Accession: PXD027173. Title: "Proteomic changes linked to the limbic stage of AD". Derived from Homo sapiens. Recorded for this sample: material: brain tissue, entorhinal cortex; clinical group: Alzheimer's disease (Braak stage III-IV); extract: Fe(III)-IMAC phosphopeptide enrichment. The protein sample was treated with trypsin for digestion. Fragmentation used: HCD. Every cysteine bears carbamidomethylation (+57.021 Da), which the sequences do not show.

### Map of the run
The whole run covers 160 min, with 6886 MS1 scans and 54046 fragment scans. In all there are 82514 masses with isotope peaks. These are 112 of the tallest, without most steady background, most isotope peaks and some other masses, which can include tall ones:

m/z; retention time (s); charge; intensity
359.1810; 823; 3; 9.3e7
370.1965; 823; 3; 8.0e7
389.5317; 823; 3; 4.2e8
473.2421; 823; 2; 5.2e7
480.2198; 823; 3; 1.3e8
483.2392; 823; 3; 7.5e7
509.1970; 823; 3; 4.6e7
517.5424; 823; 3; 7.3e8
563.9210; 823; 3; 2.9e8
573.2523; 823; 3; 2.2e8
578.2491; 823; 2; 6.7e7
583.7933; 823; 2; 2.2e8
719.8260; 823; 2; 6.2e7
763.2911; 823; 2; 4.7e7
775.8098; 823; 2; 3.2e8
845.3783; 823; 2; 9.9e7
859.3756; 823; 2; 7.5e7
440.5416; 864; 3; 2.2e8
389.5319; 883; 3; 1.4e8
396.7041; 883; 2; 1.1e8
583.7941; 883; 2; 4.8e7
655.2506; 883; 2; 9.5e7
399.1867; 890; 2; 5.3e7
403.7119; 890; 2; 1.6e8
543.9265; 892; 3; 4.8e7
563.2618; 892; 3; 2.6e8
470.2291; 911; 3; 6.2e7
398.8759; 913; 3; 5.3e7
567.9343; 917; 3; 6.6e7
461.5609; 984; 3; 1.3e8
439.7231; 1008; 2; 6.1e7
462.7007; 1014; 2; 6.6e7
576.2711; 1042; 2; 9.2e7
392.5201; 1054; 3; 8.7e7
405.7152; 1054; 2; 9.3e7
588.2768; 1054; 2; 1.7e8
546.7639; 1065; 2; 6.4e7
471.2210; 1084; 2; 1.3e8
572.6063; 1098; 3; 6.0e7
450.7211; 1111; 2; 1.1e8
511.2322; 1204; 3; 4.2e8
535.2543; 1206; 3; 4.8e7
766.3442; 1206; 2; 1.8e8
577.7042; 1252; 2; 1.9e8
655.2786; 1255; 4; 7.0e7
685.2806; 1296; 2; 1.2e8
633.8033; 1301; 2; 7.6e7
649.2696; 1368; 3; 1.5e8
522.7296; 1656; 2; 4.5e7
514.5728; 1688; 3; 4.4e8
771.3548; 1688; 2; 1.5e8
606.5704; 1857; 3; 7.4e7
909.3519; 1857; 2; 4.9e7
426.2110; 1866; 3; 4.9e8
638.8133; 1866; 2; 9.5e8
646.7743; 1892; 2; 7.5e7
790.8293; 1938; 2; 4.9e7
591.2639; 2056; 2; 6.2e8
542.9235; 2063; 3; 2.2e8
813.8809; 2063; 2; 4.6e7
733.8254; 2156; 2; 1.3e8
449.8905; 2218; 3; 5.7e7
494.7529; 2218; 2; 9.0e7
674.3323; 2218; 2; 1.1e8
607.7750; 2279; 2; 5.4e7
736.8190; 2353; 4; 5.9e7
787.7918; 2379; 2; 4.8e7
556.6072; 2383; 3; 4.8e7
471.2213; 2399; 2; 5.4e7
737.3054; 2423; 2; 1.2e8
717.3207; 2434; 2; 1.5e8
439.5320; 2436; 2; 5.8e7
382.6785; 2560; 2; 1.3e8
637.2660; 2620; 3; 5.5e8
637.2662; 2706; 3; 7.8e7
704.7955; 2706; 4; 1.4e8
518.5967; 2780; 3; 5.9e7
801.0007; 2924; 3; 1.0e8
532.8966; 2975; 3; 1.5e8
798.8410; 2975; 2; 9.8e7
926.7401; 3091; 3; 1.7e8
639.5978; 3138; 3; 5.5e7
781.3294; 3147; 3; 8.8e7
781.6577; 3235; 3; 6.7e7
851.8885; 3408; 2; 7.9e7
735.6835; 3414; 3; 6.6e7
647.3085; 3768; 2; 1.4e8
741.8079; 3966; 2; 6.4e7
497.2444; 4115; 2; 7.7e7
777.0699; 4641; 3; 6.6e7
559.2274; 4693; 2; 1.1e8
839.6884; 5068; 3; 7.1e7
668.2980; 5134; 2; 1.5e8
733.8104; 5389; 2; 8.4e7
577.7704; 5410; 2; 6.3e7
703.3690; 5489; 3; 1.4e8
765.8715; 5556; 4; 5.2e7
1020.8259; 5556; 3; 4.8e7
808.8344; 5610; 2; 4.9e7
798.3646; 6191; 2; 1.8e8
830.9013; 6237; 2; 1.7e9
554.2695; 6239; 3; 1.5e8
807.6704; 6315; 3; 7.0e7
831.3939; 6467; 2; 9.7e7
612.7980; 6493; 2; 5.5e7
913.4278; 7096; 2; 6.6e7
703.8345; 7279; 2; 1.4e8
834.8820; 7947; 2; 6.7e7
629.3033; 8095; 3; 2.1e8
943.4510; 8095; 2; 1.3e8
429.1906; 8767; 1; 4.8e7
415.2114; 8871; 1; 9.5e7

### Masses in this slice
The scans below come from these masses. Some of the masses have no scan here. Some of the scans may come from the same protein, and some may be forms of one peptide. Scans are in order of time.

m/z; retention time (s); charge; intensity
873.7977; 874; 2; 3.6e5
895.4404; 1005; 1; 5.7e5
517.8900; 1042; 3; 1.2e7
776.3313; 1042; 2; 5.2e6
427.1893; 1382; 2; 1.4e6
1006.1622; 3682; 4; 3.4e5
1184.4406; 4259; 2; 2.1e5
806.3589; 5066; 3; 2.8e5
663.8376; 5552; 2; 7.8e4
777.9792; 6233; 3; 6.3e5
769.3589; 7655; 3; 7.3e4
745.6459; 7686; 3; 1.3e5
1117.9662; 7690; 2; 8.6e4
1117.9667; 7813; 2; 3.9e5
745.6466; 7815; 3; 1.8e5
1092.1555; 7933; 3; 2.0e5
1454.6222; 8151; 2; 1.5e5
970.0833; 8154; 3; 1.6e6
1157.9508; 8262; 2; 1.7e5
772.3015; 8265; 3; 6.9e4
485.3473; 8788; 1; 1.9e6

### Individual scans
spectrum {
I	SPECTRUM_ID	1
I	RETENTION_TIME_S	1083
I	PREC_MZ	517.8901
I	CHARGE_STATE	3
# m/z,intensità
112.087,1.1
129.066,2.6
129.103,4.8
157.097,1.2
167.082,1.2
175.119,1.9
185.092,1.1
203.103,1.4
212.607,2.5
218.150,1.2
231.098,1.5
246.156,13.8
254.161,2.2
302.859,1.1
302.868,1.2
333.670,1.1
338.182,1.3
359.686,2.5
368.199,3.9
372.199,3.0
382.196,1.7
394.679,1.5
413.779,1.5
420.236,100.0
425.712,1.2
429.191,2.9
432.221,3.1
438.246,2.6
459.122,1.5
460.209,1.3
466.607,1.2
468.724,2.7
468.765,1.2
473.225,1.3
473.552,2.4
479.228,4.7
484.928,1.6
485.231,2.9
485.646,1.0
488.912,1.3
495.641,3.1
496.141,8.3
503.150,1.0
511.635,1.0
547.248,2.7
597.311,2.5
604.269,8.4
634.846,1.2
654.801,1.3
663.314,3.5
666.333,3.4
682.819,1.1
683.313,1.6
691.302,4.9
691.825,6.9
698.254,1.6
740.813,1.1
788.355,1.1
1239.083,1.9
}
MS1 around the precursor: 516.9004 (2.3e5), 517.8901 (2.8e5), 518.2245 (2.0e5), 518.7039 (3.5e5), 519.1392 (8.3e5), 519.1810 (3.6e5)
Proposed sequence: AGSRPQS(ph)PSGDADAR
Confidence: confident
Protein: Kelch repeat and BTB domain-containing protein 11 (KBTBD11, O94819)
Fragment ions: 175.119 (y1), 246.156 (y2), 432.221 (y4), 547.248 (y5), 604.269 (y6), 691.302 (y7), 788.355 (y8), 394.679 (y8++), 740.813 (y14++), 129.066 (b2), 372.199 (b4), 597.311 (b6), 429.191 (y9-H3PO4++), 663.314 (y13-H3PO4++), 691.825 (y14-H3PO4++), 666.333 (b7-H3PO4), 333.670 (b7-H3PO4++), 382.196 (b8-H3PO4++), 425.712 (b9-H3PO4++), 485.231 (p-H3PO4+++), 112.087 (imm R-NH3)

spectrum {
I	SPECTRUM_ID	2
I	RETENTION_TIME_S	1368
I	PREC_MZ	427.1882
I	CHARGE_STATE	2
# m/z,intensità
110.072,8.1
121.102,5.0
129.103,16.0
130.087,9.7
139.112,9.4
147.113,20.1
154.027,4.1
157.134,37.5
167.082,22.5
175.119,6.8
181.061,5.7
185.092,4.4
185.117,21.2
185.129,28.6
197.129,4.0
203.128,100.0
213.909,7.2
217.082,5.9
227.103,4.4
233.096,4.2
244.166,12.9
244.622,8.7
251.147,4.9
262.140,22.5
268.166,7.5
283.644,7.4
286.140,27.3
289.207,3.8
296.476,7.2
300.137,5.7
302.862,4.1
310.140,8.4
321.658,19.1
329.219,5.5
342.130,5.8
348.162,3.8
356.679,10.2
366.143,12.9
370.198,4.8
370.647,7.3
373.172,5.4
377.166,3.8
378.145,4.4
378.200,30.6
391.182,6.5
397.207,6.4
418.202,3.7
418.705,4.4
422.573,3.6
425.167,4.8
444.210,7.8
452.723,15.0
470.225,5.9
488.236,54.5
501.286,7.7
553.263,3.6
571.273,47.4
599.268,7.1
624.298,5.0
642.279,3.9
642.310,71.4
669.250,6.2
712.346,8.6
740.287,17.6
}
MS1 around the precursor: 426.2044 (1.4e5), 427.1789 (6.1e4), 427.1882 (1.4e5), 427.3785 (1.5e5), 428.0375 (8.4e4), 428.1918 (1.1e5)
Proposed sequence: LAT(ph)PEDK
Confidence: confident
Protein: Septin-5 (SEPTIN5, Q99719) (or a close relative)
Fragment ions: 147.113 (y1), 262.140 (y2), 391.182 (y3), 488.236 (y4), 244.622 (y4++), 669.250 (y5), 740.287 (y6), 370.647 (y6++), 185.129 (b2), 366.143 (b3), 129.103 (y1-H2O), 130.087 (y1-NH3), 373.172 (y3-H2O), 470.225 (y4-H2O), 571.273 (y5-H3PO4), 286.140 (y5-H3PO4++), 642.310 (y6-H3PO4), 321.658 (y6-H3PO4++), 268.166 (b3-H3PO4), 157.134 (a2), 378.200 (p-H3PO4++), 227.103 (int. PE), 342.130 (int. PED)

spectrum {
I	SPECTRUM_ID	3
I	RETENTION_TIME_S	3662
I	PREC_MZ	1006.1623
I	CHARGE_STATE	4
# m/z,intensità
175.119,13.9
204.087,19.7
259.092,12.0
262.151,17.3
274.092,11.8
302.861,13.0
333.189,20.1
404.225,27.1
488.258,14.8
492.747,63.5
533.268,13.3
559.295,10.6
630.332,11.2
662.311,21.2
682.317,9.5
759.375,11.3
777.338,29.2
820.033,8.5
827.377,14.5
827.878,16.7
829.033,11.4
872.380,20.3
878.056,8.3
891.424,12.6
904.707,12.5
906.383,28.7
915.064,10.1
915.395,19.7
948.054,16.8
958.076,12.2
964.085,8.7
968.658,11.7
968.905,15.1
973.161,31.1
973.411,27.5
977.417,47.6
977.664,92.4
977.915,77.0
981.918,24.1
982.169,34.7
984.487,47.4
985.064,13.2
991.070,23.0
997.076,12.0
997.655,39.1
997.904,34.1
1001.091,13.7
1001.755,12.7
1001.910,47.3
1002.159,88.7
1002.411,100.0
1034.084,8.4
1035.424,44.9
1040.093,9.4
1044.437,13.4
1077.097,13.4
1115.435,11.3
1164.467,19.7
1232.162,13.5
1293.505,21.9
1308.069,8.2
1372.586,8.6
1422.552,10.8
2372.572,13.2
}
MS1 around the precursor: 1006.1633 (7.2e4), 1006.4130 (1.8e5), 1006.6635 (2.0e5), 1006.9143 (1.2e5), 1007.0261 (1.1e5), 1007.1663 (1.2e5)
Proposed sequence: QGEDLAHVQHPTGAGPHAQEEDS(ph)QEEEEEDEEAASR
Confidence: tentative
Could also be: QGEDLAHVQHPT(ph)GAGPHAQEEDSQEEEEEDEEAASR [doubtful]
Localization is not certain.
Protein: Transmembrane protein 51 (TMEM51, Q9NW97)
Fragment ions, taking the likeliest candidate: 175.119 (y1), 262.151 (y2), 333.189 (y3), 404.225 (y4), 533.268 (y5), 662.311 (y6), 777.338 (y7), 906.383 (y8), 1035.424 (y9), 1164.467 (y10), 1293.505 (y11), 1422.552 (y12), 1001.910 (p-NH3++++), 1002.159 (p-NH3++++ isotope), 1002.411 (p-NH3++++ 2nd isotope)

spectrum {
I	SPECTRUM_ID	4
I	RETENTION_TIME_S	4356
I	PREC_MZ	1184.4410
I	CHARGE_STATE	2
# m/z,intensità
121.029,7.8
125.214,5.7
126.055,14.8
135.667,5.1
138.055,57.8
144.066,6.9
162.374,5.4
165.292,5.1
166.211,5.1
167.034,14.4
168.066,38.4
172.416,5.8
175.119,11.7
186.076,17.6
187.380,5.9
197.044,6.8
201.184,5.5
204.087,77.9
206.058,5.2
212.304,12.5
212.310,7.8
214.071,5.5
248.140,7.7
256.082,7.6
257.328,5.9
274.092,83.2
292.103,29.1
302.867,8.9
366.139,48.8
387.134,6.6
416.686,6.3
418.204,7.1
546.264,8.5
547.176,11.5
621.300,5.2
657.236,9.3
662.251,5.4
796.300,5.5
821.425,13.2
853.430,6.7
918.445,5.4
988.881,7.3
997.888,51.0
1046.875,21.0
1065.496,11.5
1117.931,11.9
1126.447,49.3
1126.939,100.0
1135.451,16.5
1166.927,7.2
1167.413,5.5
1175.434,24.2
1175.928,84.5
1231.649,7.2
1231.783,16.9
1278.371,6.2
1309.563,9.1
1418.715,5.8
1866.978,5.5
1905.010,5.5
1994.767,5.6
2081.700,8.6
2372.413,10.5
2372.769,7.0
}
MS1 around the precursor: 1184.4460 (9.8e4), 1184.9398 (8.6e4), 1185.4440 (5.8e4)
Proposed sequence: QFPECDS(ph)DEDEDFKQQDR
Confidence: confident
Protein: Septin-5 (SEPTIN5, Q99719)
Fragment ions: 175.119 (y1), 418.204 (y3), 546.264 (y4), 821.425 (y6), 1065.496 (y8), 1309.563 (y10), 796.300 (y12++), 1046.875 (y16++), 918.445 (y7-H2O), 1994.767 (y16-H3PO4), 997.888 (y16-H3PO4++), 248.140 (a2), 1135.451 (p-H3PO4++), 1175.434 (p-H2O++), 1175.928 (p-NH3++), 387.134 (int. PEC)

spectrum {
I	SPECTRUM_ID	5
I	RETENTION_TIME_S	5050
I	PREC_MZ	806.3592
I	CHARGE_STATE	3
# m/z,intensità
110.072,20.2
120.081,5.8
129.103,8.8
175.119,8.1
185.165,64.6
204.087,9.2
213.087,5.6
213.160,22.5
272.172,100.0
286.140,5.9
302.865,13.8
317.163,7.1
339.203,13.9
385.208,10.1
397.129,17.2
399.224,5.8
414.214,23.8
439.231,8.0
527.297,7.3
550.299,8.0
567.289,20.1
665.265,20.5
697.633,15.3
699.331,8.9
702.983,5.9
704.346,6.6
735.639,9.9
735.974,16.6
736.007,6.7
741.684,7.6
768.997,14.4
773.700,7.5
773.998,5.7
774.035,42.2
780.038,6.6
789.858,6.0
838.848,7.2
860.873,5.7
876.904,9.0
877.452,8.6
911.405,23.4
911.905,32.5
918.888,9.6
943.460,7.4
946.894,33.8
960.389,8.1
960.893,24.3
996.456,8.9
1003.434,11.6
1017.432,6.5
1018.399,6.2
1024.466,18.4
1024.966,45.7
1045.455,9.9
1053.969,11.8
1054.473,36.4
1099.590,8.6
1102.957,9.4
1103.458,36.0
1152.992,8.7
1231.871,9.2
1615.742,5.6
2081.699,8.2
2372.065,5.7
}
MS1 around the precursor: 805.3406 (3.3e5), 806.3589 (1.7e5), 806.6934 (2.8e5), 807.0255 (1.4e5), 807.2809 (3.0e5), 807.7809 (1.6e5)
Proposed sequence: IVDGLGGEHQEMTTFHPES(ph)PR
Confidence: fairly confident
Protein: Protocadherin Fat 3 (FAT3, Q8TDW7)
Fragment ions: 175.119 (y1), 272.172 (y2), 665.265 (y5), 838.848 (y13++), 960.389 (y16++), 1102.957 (y19++), 735.639 (y19+++), 213.160 (b2), 385.208 (b4), 1615.742 (b15), 876.904 (b16++), 567.289 (y5-H3PO4), 704.346 (y6-H3PO4), 789.858 (y13-H3PO4++), 911.405 (y16-H3PO4++), 996.456 (y18-H3PO4++), 1053.969 (y19-H3PO4++), 1024.466 (b19-H3PO4++), 185.165 (a2), 773.700 (p-H3PO4+++), 286.140 (int. DGL), 110.072 (imm H), 120.081 (imm F), 735.974 (y19+++ isotope), 911.905 (y16-H3PO4++ isotope)

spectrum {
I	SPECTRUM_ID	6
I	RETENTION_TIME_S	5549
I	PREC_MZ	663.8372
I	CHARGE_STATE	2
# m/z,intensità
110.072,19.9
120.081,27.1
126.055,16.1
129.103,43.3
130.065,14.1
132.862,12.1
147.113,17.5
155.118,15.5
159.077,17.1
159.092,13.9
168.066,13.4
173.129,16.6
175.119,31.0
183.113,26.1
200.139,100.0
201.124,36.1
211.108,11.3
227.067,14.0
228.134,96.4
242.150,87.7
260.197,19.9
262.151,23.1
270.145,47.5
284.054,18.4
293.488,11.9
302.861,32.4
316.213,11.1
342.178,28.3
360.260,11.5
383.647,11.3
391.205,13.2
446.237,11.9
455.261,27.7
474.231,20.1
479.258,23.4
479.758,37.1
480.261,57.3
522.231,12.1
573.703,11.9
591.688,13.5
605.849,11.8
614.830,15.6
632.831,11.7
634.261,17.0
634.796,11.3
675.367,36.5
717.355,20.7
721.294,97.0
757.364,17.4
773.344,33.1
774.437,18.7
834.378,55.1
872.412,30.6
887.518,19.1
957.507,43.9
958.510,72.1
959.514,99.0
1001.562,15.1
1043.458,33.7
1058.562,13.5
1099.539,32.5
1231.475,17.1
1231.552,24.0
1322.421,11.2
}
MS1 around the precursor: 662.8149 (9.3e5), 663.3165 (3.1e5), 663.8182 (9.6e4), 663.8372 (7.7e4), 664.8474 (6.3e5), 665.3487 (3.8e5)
Proposed sequence: NLNLVSSTAS(ph)IK
Confidence: tentative
Could also be: NLNLVSS(ph)TASIK [doubtful]; NLNLVS(ph)STASIK [doubtful]; NLNLVSST(ph)ASIK [doubtful]
Localization is not certain.
Protein: Rho GTPase-activating protein 35 (ARHGAP35, Q9NRY4)
Fragment ions, taking the likeliest candidate: 147.113 (y1), 260.197 (y2), 773.344 (y7), 872.412 (y8), 1099.539 (y10), 228.134 (b2), 342.178 (b3), 455.261 (b4), 129.103 (y1-H2O), 675.367 (y7-H3PO4), 774.437 (y8-H3PO4), 887.518 (y9-H3PO4), 1001.562 (y10-H3PO4), 211.108 (b2-NH3), 200.139 (a2)

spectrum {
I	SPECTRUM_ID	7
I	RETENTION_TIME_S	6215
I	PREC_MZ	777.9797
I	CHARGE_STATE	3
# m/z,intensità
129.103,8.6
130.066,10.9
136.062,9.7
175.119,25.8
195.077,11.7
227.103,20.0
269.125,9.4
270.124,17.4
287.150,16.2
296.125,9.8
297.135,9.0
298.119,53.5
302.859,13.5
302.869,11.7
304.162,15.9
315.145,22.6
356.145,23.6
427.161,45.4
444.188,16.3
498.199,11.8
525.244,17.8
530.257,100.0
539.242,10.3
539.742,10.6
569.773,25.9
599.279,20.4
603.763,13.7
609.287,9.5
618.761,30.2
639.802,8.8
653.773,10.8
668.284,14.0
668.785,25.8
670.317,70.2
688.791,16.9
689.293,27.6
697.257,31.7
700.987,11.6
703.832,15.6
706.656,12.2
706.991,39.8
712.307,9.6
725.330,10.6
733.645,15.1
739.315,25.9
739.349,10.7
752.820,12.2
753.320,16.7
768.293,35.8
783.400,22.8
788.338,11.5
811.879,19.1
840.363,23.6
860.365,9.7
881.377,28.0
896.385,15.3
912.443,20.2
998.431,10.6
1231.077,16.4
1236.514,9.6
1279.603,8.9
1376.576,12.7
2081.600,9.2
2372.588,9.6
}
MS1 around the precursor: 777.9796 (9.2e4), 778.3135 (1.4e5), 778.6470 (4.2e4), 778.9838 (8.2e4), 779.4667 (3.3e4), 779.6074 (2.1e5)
Proposed sequence: QWEAGSAGAAS(ph)PEELAS(ph)PEER
Confidence: confident
Protein: Kelch repeat and BTB domain-containing protein 11 (KBTBD11, O94819)
Fragment ions: 175.119 (y1), 304.162 (y2), 530.257 (y4), 697.257 (y5), 768.293 (y6), 881.377 (y7), 1236.514 (y10), 618.761 (y10++), 315.145 (b2), 444.188 (b3), 599.279 (y5-H3PO4), 670.317 (y6-H3PO4), 783.400 (y7-H3PO4), 912.443 (y8-H3PO4), 569.773 (y10-H3PO4++), 1376.576 (y12-H3PO4), 688.791 (y12-H3PO4++), 752.820 (y14-H3PO4++), 788.338 (y15-H3PO4++), 860.365 (y17-H3PO4++), 297.135 (b2-H2O), 298.119 (b2-NH3), 427.161 (b3-NH3), 498.199 (b4-NH3), 712.307 (b7-H2O), 840.363 (b9-H2O), 998.431 (b11-H3PO4), 287.150 (a2), 227.103 (int. PE), 356.145 (int. PEE), 689.293 (y12-H3PO4++ isotope), 753.320 (y14-H3PO4++ isotope)

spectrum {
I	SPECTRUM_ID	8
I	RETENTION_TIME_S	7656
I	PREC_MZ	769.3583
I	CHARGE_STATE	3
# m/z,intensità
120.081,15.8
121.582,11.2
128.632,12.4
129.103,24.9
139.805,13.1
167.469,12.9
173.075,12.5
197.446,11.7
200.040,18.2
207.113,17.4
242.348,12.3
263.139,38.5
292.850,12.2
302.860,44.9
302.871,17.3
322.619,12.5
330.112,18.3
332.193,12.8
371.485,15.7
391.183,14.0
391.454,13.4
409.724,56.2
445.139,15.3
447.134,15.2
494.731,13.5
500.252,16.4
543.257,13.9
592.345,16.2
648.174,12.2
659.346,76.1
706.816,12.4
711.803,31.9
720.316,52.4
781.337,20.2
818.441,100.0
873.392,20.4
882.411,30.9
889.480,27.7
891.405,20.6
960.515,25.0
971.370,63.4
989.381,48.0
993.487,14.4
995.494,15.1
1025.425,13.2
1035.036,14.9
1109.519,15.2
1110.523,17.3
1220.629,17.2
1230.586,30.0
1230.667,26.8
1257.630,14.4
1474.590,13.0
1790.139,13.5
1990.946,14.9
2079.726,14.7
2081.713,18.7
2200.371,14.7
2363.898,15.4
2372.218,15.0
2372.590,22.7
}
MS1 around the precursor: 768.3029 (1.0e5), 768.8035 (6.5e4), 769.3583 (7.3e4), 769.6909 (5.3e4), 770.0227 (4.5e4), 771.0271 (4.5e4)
Proposed sequence: KLDT(ph)FCGSPPYAAPELFQGK
Confidence: leaning
Could also be: KLDTFCGS(ph)PPYAAPELFQGK [doubtful]
Localization is not certain.
Protein: Serine/threonine-protein kinase MARK2 (MARK2, Q7KZI7) (or a close relative)
Fragment ions, taking the likeliest candidate: 332.193 (y3), 592.345 (y5), 818.441 (y7), 409.724 (y7++), 889.480 (y8), 960.515 (y9), 1220.629 (y11), 659.346 (y12++), 989.381 (b8), 129.103 (y1-H2O), 891.405 (b8-H3PO4), 971.370 (b8-H2O), 494.731 (b9-H3PO4++), 543.257 (b10-H3PO4++), 500.252 (int. PPYAA), 120.081 (imm F)

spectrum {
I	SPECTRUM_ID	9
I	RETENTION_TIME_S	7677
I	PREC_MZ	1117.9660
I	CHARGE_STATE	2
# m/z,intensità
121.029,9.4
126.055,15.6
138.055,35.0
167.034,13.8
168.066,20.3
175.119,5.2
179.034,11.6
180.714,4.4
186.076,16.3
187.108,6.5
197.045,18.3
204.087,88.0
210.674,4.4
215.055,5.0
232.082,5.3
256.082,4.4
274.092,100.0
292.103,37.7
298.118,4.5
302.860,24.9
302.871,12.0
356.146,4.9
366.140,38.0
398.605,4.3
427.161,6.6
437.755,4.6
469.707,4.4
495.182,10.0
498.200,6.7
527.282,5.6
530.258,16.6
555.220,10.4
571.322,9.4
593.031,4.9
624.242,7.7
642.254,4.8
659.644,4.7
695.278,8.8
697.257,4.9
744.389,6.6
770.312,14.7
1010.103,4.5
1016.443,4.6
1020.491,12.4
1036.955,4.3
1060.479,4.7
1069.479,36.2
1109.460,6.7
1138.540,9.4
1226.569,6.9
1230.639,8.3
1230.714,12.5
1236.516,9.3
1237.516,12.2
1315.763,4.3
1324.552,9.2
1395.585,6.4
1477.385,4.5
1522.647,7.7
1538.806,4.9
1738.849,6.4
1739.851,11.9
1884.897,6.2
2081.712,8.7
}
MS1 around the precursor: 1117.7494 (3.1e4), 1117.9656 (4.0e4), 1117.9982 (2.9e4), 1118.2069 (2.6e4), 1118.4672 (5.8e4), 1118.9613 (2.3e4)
Compared with scan 7, the neutral mass is about 97.00 Da lighter. Shared peaks include scan 7's y1, y4, y5 and y10.
Proposed sequence: (pyro)-QWEAGSAGAASPEELAS(ph)PEER
Confidence: confident
Protein: Kelch repeat and BTB domain-containing protein 11 (KBTBD11, O94819)
Fragment ions: 175.119 (y1), 530.258 (y4), 697.257 (y5), 1236.516 (y10), 1522.647 (y14), 298.118 (b2), 427.161 (b3), 498.200 (b4), 555.220 (b5), 642.254 (b6), 770.312 (b8), 1138.540 (y10-H3PO4), 624.242 (b6-H2O), 695.278 (b7-H2O), 1109.460 (p-NH3++), 1237.516 (y10 isotope)

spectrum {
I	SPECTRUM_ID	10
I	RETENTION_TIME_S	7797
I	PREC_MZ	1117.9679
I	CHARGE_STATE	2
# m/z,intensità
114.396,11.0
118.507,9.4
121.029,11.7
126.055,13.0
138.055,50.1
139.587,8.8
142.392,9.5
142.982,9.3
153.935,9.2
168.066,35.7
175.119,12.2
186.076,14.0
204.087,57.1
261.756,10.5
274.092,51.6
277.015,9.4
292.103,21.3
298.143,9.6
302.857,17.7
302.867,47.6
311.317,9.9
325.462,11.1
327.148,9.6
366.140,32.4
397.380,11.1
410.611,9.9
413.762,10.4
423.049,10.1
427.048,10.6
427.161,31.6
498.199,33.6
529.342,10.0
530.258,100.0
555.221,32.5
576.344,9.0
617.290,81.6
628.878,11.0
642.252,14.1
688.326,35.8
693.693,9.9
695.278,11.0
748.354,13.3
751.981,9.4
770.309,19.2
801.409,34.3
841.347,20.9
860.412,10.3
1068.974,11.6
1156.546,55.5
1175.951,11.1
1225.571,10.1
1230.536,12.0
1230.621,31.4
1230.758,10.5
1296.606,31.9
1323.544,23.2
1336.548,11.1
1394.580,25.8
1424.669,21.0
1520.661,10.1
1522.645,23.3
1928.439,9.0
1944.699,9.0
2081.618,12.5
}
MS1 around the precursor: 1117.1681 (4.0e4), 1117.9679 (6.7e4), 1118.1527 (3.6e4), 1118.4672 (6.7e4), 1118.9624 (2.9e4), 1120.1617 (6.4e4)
Same precursor as scan 9, but 2 min later. A modification may sit on another residue here, which would move the fragments between the two sites. Shared peaks include scan 9's b3, b4, b5, b6, b8, y1, y4 and y14.
Proposed sequence: (pyro)-QWEAGSAGAAS(ph)PEELASPEER
Confidence: confident
Protein: Kelch repeat and BTB domain-containing protein 11 (KBTBD11, O94819)
Fragment ions: 175.119 (y1), 530.258 (y4), 617.290 (y5), 688.326 (y6), 801.409 (y7), 1156.546 (y10), 1323.544 (y11), 1394.580 (y12), 1522.645 (y14), 427.161 (b3), 498.199 (b4), 555.221 (b5), 642.252 (b6), 770.309 (b8), 841.347 (b9), 1225.571 (y11-H3PO4), 1296.606 (y12-H3PO4), 1424.669 (y14-H3PO4), 748.354 (y15-H3PO4++), 695.278 (b7-H2O), 1336.548 (b14-H3PO4), 1520.661 (b16-H3PO4), 1068.974 (p-H3PO4++)

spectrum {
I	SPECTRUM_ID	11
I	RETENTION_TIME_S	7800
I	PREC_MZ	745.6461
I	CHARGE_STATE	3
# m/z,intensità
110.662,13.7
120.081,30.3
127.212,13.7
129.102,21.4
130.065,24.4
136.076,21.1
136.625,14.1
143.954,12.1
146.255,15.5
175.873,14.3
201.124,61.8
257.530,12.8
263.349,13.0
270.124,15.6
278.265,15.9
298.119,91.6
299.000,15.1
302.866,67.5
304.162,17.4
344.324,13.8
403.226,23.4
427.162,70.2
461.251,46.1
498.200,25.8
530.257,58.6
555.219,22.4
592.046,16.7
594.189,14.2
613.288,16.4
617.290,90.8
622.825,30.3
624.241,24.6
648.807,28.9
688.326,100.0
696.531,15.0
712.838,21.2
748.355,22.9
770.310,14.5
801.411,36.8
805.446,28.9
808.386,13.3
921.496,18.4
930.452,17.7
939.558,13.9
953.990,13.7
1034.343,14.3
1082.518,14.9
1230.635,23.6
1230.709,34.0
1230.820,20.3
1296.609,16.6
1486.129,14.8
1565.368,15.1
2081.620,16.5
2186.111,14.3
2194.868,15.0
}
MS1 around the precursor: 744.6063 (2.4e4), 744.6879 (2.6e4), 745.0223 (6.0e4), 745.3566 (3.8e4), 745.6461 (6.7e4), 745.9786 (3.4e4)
The same neutral mass as scan 9, at another charge, but 2 min later. A modification may sit on another residue here, which would move the fragments between the two sites. Recurring here: scan 9's b2, b3, b4, b5, b8 and y4.
Proposed sequence: (pyro)-QWEAGSAGAAS(ph)PEELASPEER
Confidence: confident
Protein: Kelch repeat and BTB domain-containing protein 11 (KBTBD11, O94819)
Fragment ions: 304.162 (y2), 530.257 (y4), 617.290 (y5), 688.326 (y6), 801.411 (y7), 930.452 (y8), 298.119 (b2), 427.162 (b3), 498.200 (b4), 555.219 (b5), 770.310 (b8), 613.288 (y11-H3PO4++), 1296.609 (y12-H3PO4), 648.807 (y12-H3PO4++), 712.838 (y14-H3PO4++), 748.355 (y15-H3PO4++), 624.241 (b6-H2O), 270.124 (a2)

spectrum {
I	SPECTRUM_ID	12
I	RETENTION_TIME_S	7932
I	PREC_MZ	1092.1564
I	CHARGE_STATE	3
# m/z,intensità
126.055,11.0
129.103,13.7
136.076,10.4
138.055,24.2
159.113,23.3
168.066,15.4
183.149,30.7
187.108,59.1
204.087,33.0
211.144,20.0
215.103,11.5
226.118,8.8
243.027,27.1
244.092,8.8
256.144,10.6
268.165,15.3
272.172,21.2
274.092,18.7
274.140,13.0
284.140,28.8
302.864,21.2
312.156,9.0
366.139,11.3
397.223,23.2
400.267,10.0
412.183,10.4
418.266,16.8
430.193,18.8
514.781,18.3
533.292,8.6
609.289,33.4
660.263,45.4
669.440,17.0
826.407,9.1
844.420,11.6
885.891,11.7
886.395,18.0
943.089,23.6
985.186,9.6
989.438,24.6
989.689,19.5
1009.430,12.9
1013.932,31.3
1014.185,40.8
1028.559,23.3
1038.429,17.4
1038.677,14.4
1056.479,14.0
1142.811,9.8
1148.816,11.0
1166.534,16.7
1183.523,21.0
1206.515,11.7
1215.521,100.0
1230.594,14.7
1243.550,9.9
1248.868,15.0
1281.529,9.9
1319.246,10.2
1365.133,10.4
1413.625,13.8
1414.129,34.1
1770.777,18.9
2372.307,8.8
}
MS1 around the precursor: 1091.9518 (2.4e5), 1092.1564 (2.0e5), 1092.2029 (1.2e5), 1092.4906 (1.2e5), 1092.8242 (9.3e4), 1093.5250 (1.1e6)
Proposed sequence: SVSSSPWLPQDGFDPS(ph)DYAEPM(ox)DAVVKPR picked at isotope +1
Confidence: tentative
Could also be: SVSSSPWLPQDGFDPSDY(ph)AEPM(ox)DAVVKPR picked at isotope +1 [tentative]
Localization is not certain.
Protein: Rho GTPase-activating protein 35 (ARHGAP35, Q9NRY4)
Fragment ions, taking the likeliest candidate: 272.172 (y2), 400.267 (y3), 669.440 (y6), 1028.559 (y9), 514.781 (y9++), 1770.777 (y15), 885.891 (y15++), 1215.521 (y21++), 1413.625 (y24++), 187.108 (b2), 274.140 (b3), 844.420 (b8), 1183.523 (y21-CH4SO++), 1206.515 (y21-H2O++), 430.193 (b5-H2O), 826.407 (b8-H2O), 159.113 (a2), 397.223 (int. PWL), 660.263 (int. PQDGFD), 136.076 (imm Y), 886.395 (y15++ isotope), 1414.129 (y24++ isotope)

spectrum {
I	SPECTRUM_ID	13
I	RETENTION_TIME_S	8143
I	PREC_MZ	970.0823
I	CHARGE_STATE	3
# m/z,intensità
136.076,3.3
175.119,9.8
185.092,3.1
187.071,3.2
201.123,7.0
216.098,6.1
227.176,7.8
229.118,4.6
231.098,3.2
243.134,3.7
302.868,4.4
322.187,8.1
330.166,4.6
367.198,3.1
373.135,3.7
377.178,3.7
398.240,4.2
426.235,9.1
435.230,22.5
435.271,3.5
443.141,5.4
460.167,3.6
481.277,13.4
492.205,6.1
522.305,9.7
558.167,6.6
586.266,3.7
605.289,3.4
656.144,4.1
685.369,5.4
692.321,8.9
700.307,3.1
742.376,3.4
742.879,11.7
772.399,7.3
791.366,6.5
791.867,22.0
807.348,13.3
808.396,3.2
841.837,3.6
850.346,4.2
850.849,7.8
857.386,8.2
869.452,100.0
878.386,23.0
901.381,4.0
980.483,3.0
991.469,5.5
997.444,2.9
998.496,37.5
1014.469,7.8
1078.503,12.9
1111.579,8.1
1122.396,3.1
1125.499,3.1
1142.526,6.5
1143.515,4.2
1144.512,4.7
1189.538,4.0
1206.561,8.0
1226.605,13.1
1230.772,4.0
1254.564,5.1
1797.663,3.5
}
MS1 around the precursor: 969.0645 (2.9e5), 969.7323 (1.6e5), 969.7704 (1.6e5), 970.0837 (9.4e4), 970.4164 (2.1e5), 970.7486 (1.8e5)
Proposed sequence: AGSPLCNSNLQDS(ph)EEDIEPSYSLFR
Confidence: confident
Protein: Rho GTPase-activating protein 35 (ARHGAP35, Q9NRY4)
Fragment ions: 175.119 (y1), 322.187 (y2), 435.271 (y3), 522.305 (y4), 685.369 (y5), 772.399 (y6), 869.452 (y7), 435.230 (y7++), 998.496 (y8), 1111.579 (y9), 1226.605 (y10), 216.098 (b3), 426.235 (b5), 586.266 (b6), 700.307 (b7), 901.381 (b9), 1014.469 (b10), 1142.526 (b11), 1797.663 (b16), 980.483 (y8-H2O), 605.289 (y10-NH3++), 997.444 (b10-NH3), 1125.499 (b11-NH3), 398.240 (a5), 185.092 (int. SP), 201.123 (int. SL), 229.118 (int. DI), 243.134 (int. IE), 136.076 (imm Y)

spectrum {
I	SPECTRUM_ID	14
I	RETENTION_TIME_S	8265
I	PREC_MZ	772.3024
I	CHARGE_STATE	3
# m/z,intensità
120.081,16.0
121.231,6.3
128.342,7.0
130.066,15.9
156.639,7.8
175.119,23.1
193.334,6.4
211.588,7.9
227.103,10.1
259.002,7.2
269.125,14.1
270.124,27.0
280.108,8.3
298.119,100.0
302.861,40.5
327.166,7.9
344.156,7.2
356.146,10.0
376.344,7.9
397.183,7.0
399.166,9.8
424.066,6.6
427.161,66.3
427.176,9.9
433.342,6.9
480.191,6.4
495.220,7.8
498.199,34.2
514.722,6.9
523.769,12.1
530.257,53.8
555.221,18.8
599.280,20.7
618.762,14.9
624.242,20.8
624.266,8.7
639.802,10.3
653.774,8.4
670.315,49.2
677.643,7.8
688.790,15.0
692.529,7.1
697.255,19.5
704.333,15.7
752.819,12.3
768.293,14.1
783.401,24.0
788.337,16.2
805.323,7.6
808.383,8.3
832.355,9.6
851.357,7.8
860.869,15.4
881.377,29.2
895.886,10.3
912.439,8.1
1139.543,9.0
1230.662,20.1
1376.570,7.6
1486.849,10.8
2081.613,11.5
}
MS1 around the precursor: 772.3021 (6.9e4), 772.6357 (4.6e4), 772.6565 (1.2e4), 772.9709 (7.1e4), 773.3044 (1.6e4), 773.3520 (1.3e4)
Compared with scan 10, the neutral mass is about 79.96 Da heavier. Recurring here: that scan's b3, b4, b5, y1 and y4. Shifted by that mass: scan 10's y5 to 697.255, y6 to 768.293, y7 to 881.377.
Proposed sequence: (pyro)-QWEAGSAGAAS(ph)PEELAS(ph)PEER
Confidence: confident
Protein: Kelch repeat and BTB domain-containing protein 11 (KBTBD11, O94819)
Fragment ions: 175.119 (y1), 530.257 (y4), 697.255 (y5), 768.293 (y6), 881.377 (y7), 618.762 (y10++), 298.119 (b2), 427.161 (b3), 498.199 (b4), 555.221 (b5), 599.280 (y5-H3PO4), 670.315 (y6-H3PO4), 783.401 (y7-H3PO4), 912.439 (y8-H3PO4), 1376.570 (y12-H3PO4), 688.790 (y12-H3PO4++), 752.819 (y14-H3PO4++), 788.337 (y15-H3PO4++), 895.886 (y18-H3PO4++), 280.108 (b2-H2O), 480.191 (b4-H2O), 624.242 (b6-H2O), 270.124 (a2), 399.166 (a3), 227.103 (int. PE), 356.146 (int. PEE)

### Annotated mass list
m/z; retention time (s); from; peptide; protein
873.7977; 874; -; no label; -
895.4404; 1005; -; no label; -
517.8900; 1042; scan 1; AGSRPQS(ph)PSGDADAR; KBTBD11
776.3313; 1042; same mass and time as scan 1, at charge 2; AGSRPQS(ph)PSGDADAR; KBTBD11
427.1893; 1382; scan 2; LAT(ph)PEDK; SEPTIN5 (or a close relative)
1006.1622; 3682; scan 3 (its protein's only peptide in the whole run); QGEDLAHVQHPTGAGPHAQEEDS(ph)QEEEEEDEEAASR (site uncertain); TMEM51 (rests on one peptide)
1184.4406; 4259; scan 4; QFPECDS(ph)DEDEDFKQQDR; SEPTIN5
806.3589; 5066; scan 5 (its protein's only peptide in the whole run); IVDGLGGEHQEMTTFHPES(ph)PR; FAT3 (rests on one peptide)
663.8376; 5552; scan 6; NLNLVSSTAS(ph)IK (site uncertain); ARHGAP35
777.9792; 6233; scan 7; QWEAGSAGAAS(ph)PEELAS(ph)PEER; KBTBD11
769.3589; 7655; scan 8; KLDT(ph)FCGSPPYAAPELFQGK (site uncertain); MARK2 (or a close relative)
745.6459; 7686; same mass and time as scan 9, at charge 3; (pyro)-QWEAGSAGAASPEELAS(ph)PEER; KBTBD11
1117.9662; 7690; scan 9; (pyro)-QWEAGSAGAASPEELAS(ph)PEER; KBTBD11
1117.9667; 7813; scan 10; (pyro)-QWEAGSAGAAS(ph)PEELASPEER; KBTBD11
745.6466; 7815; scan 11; (pyro)-QWEAGSAGAAS(ph)PEELASPEER; KBTBD11
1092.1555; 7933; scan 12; SVSSSPWLPQDGFDPS(ph)DYAEPM(ox)DAVVKPR picked at isotope +1 (site uncertain); ARHGAP35
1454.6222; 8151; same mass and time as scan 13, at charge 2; AGSPLCNSNLQDS(ph)EEDIEPSYSLFR; ARHGAP35
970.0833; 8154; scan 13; AGSPLCNSNLQDS(ph)EEDIEPSYSLFR; ARHGAP35
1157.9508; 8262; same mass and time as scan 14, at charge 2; (pyro)-QWEAGSAGAAS(ph)PEELAS(ph)PEER; KBTBD11
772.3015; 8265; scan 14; (pyro)-QWEAGSAGAAS(ph)PEELAS(ph)PEER; KBTBD11
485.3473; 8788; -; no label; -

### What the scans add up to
- Scans 1, 7, 9, 10, 11 and 14: 2 peptides of Kelch repeat and BTB domain-containing protein 11 (KBTBD11, O94819). These scans cover residues 77-97 and 308-322 of its 623 residues.
- Scans 2 and 4: 2 peptides of Septin-5 (SEPTIN5, Q99719). These scans cover residues 11-17 and 219-236 of its 369 residues. 1 of the peptides could also come from a close relative.
- Scans 6, 12 and 13: 3 peptides of Rho GTPase-activating protein 35 (ARHGAP35, Q9NRY4). These scans cover residues 764-775, 973-997 and 1070-1098 of its 1499 residues.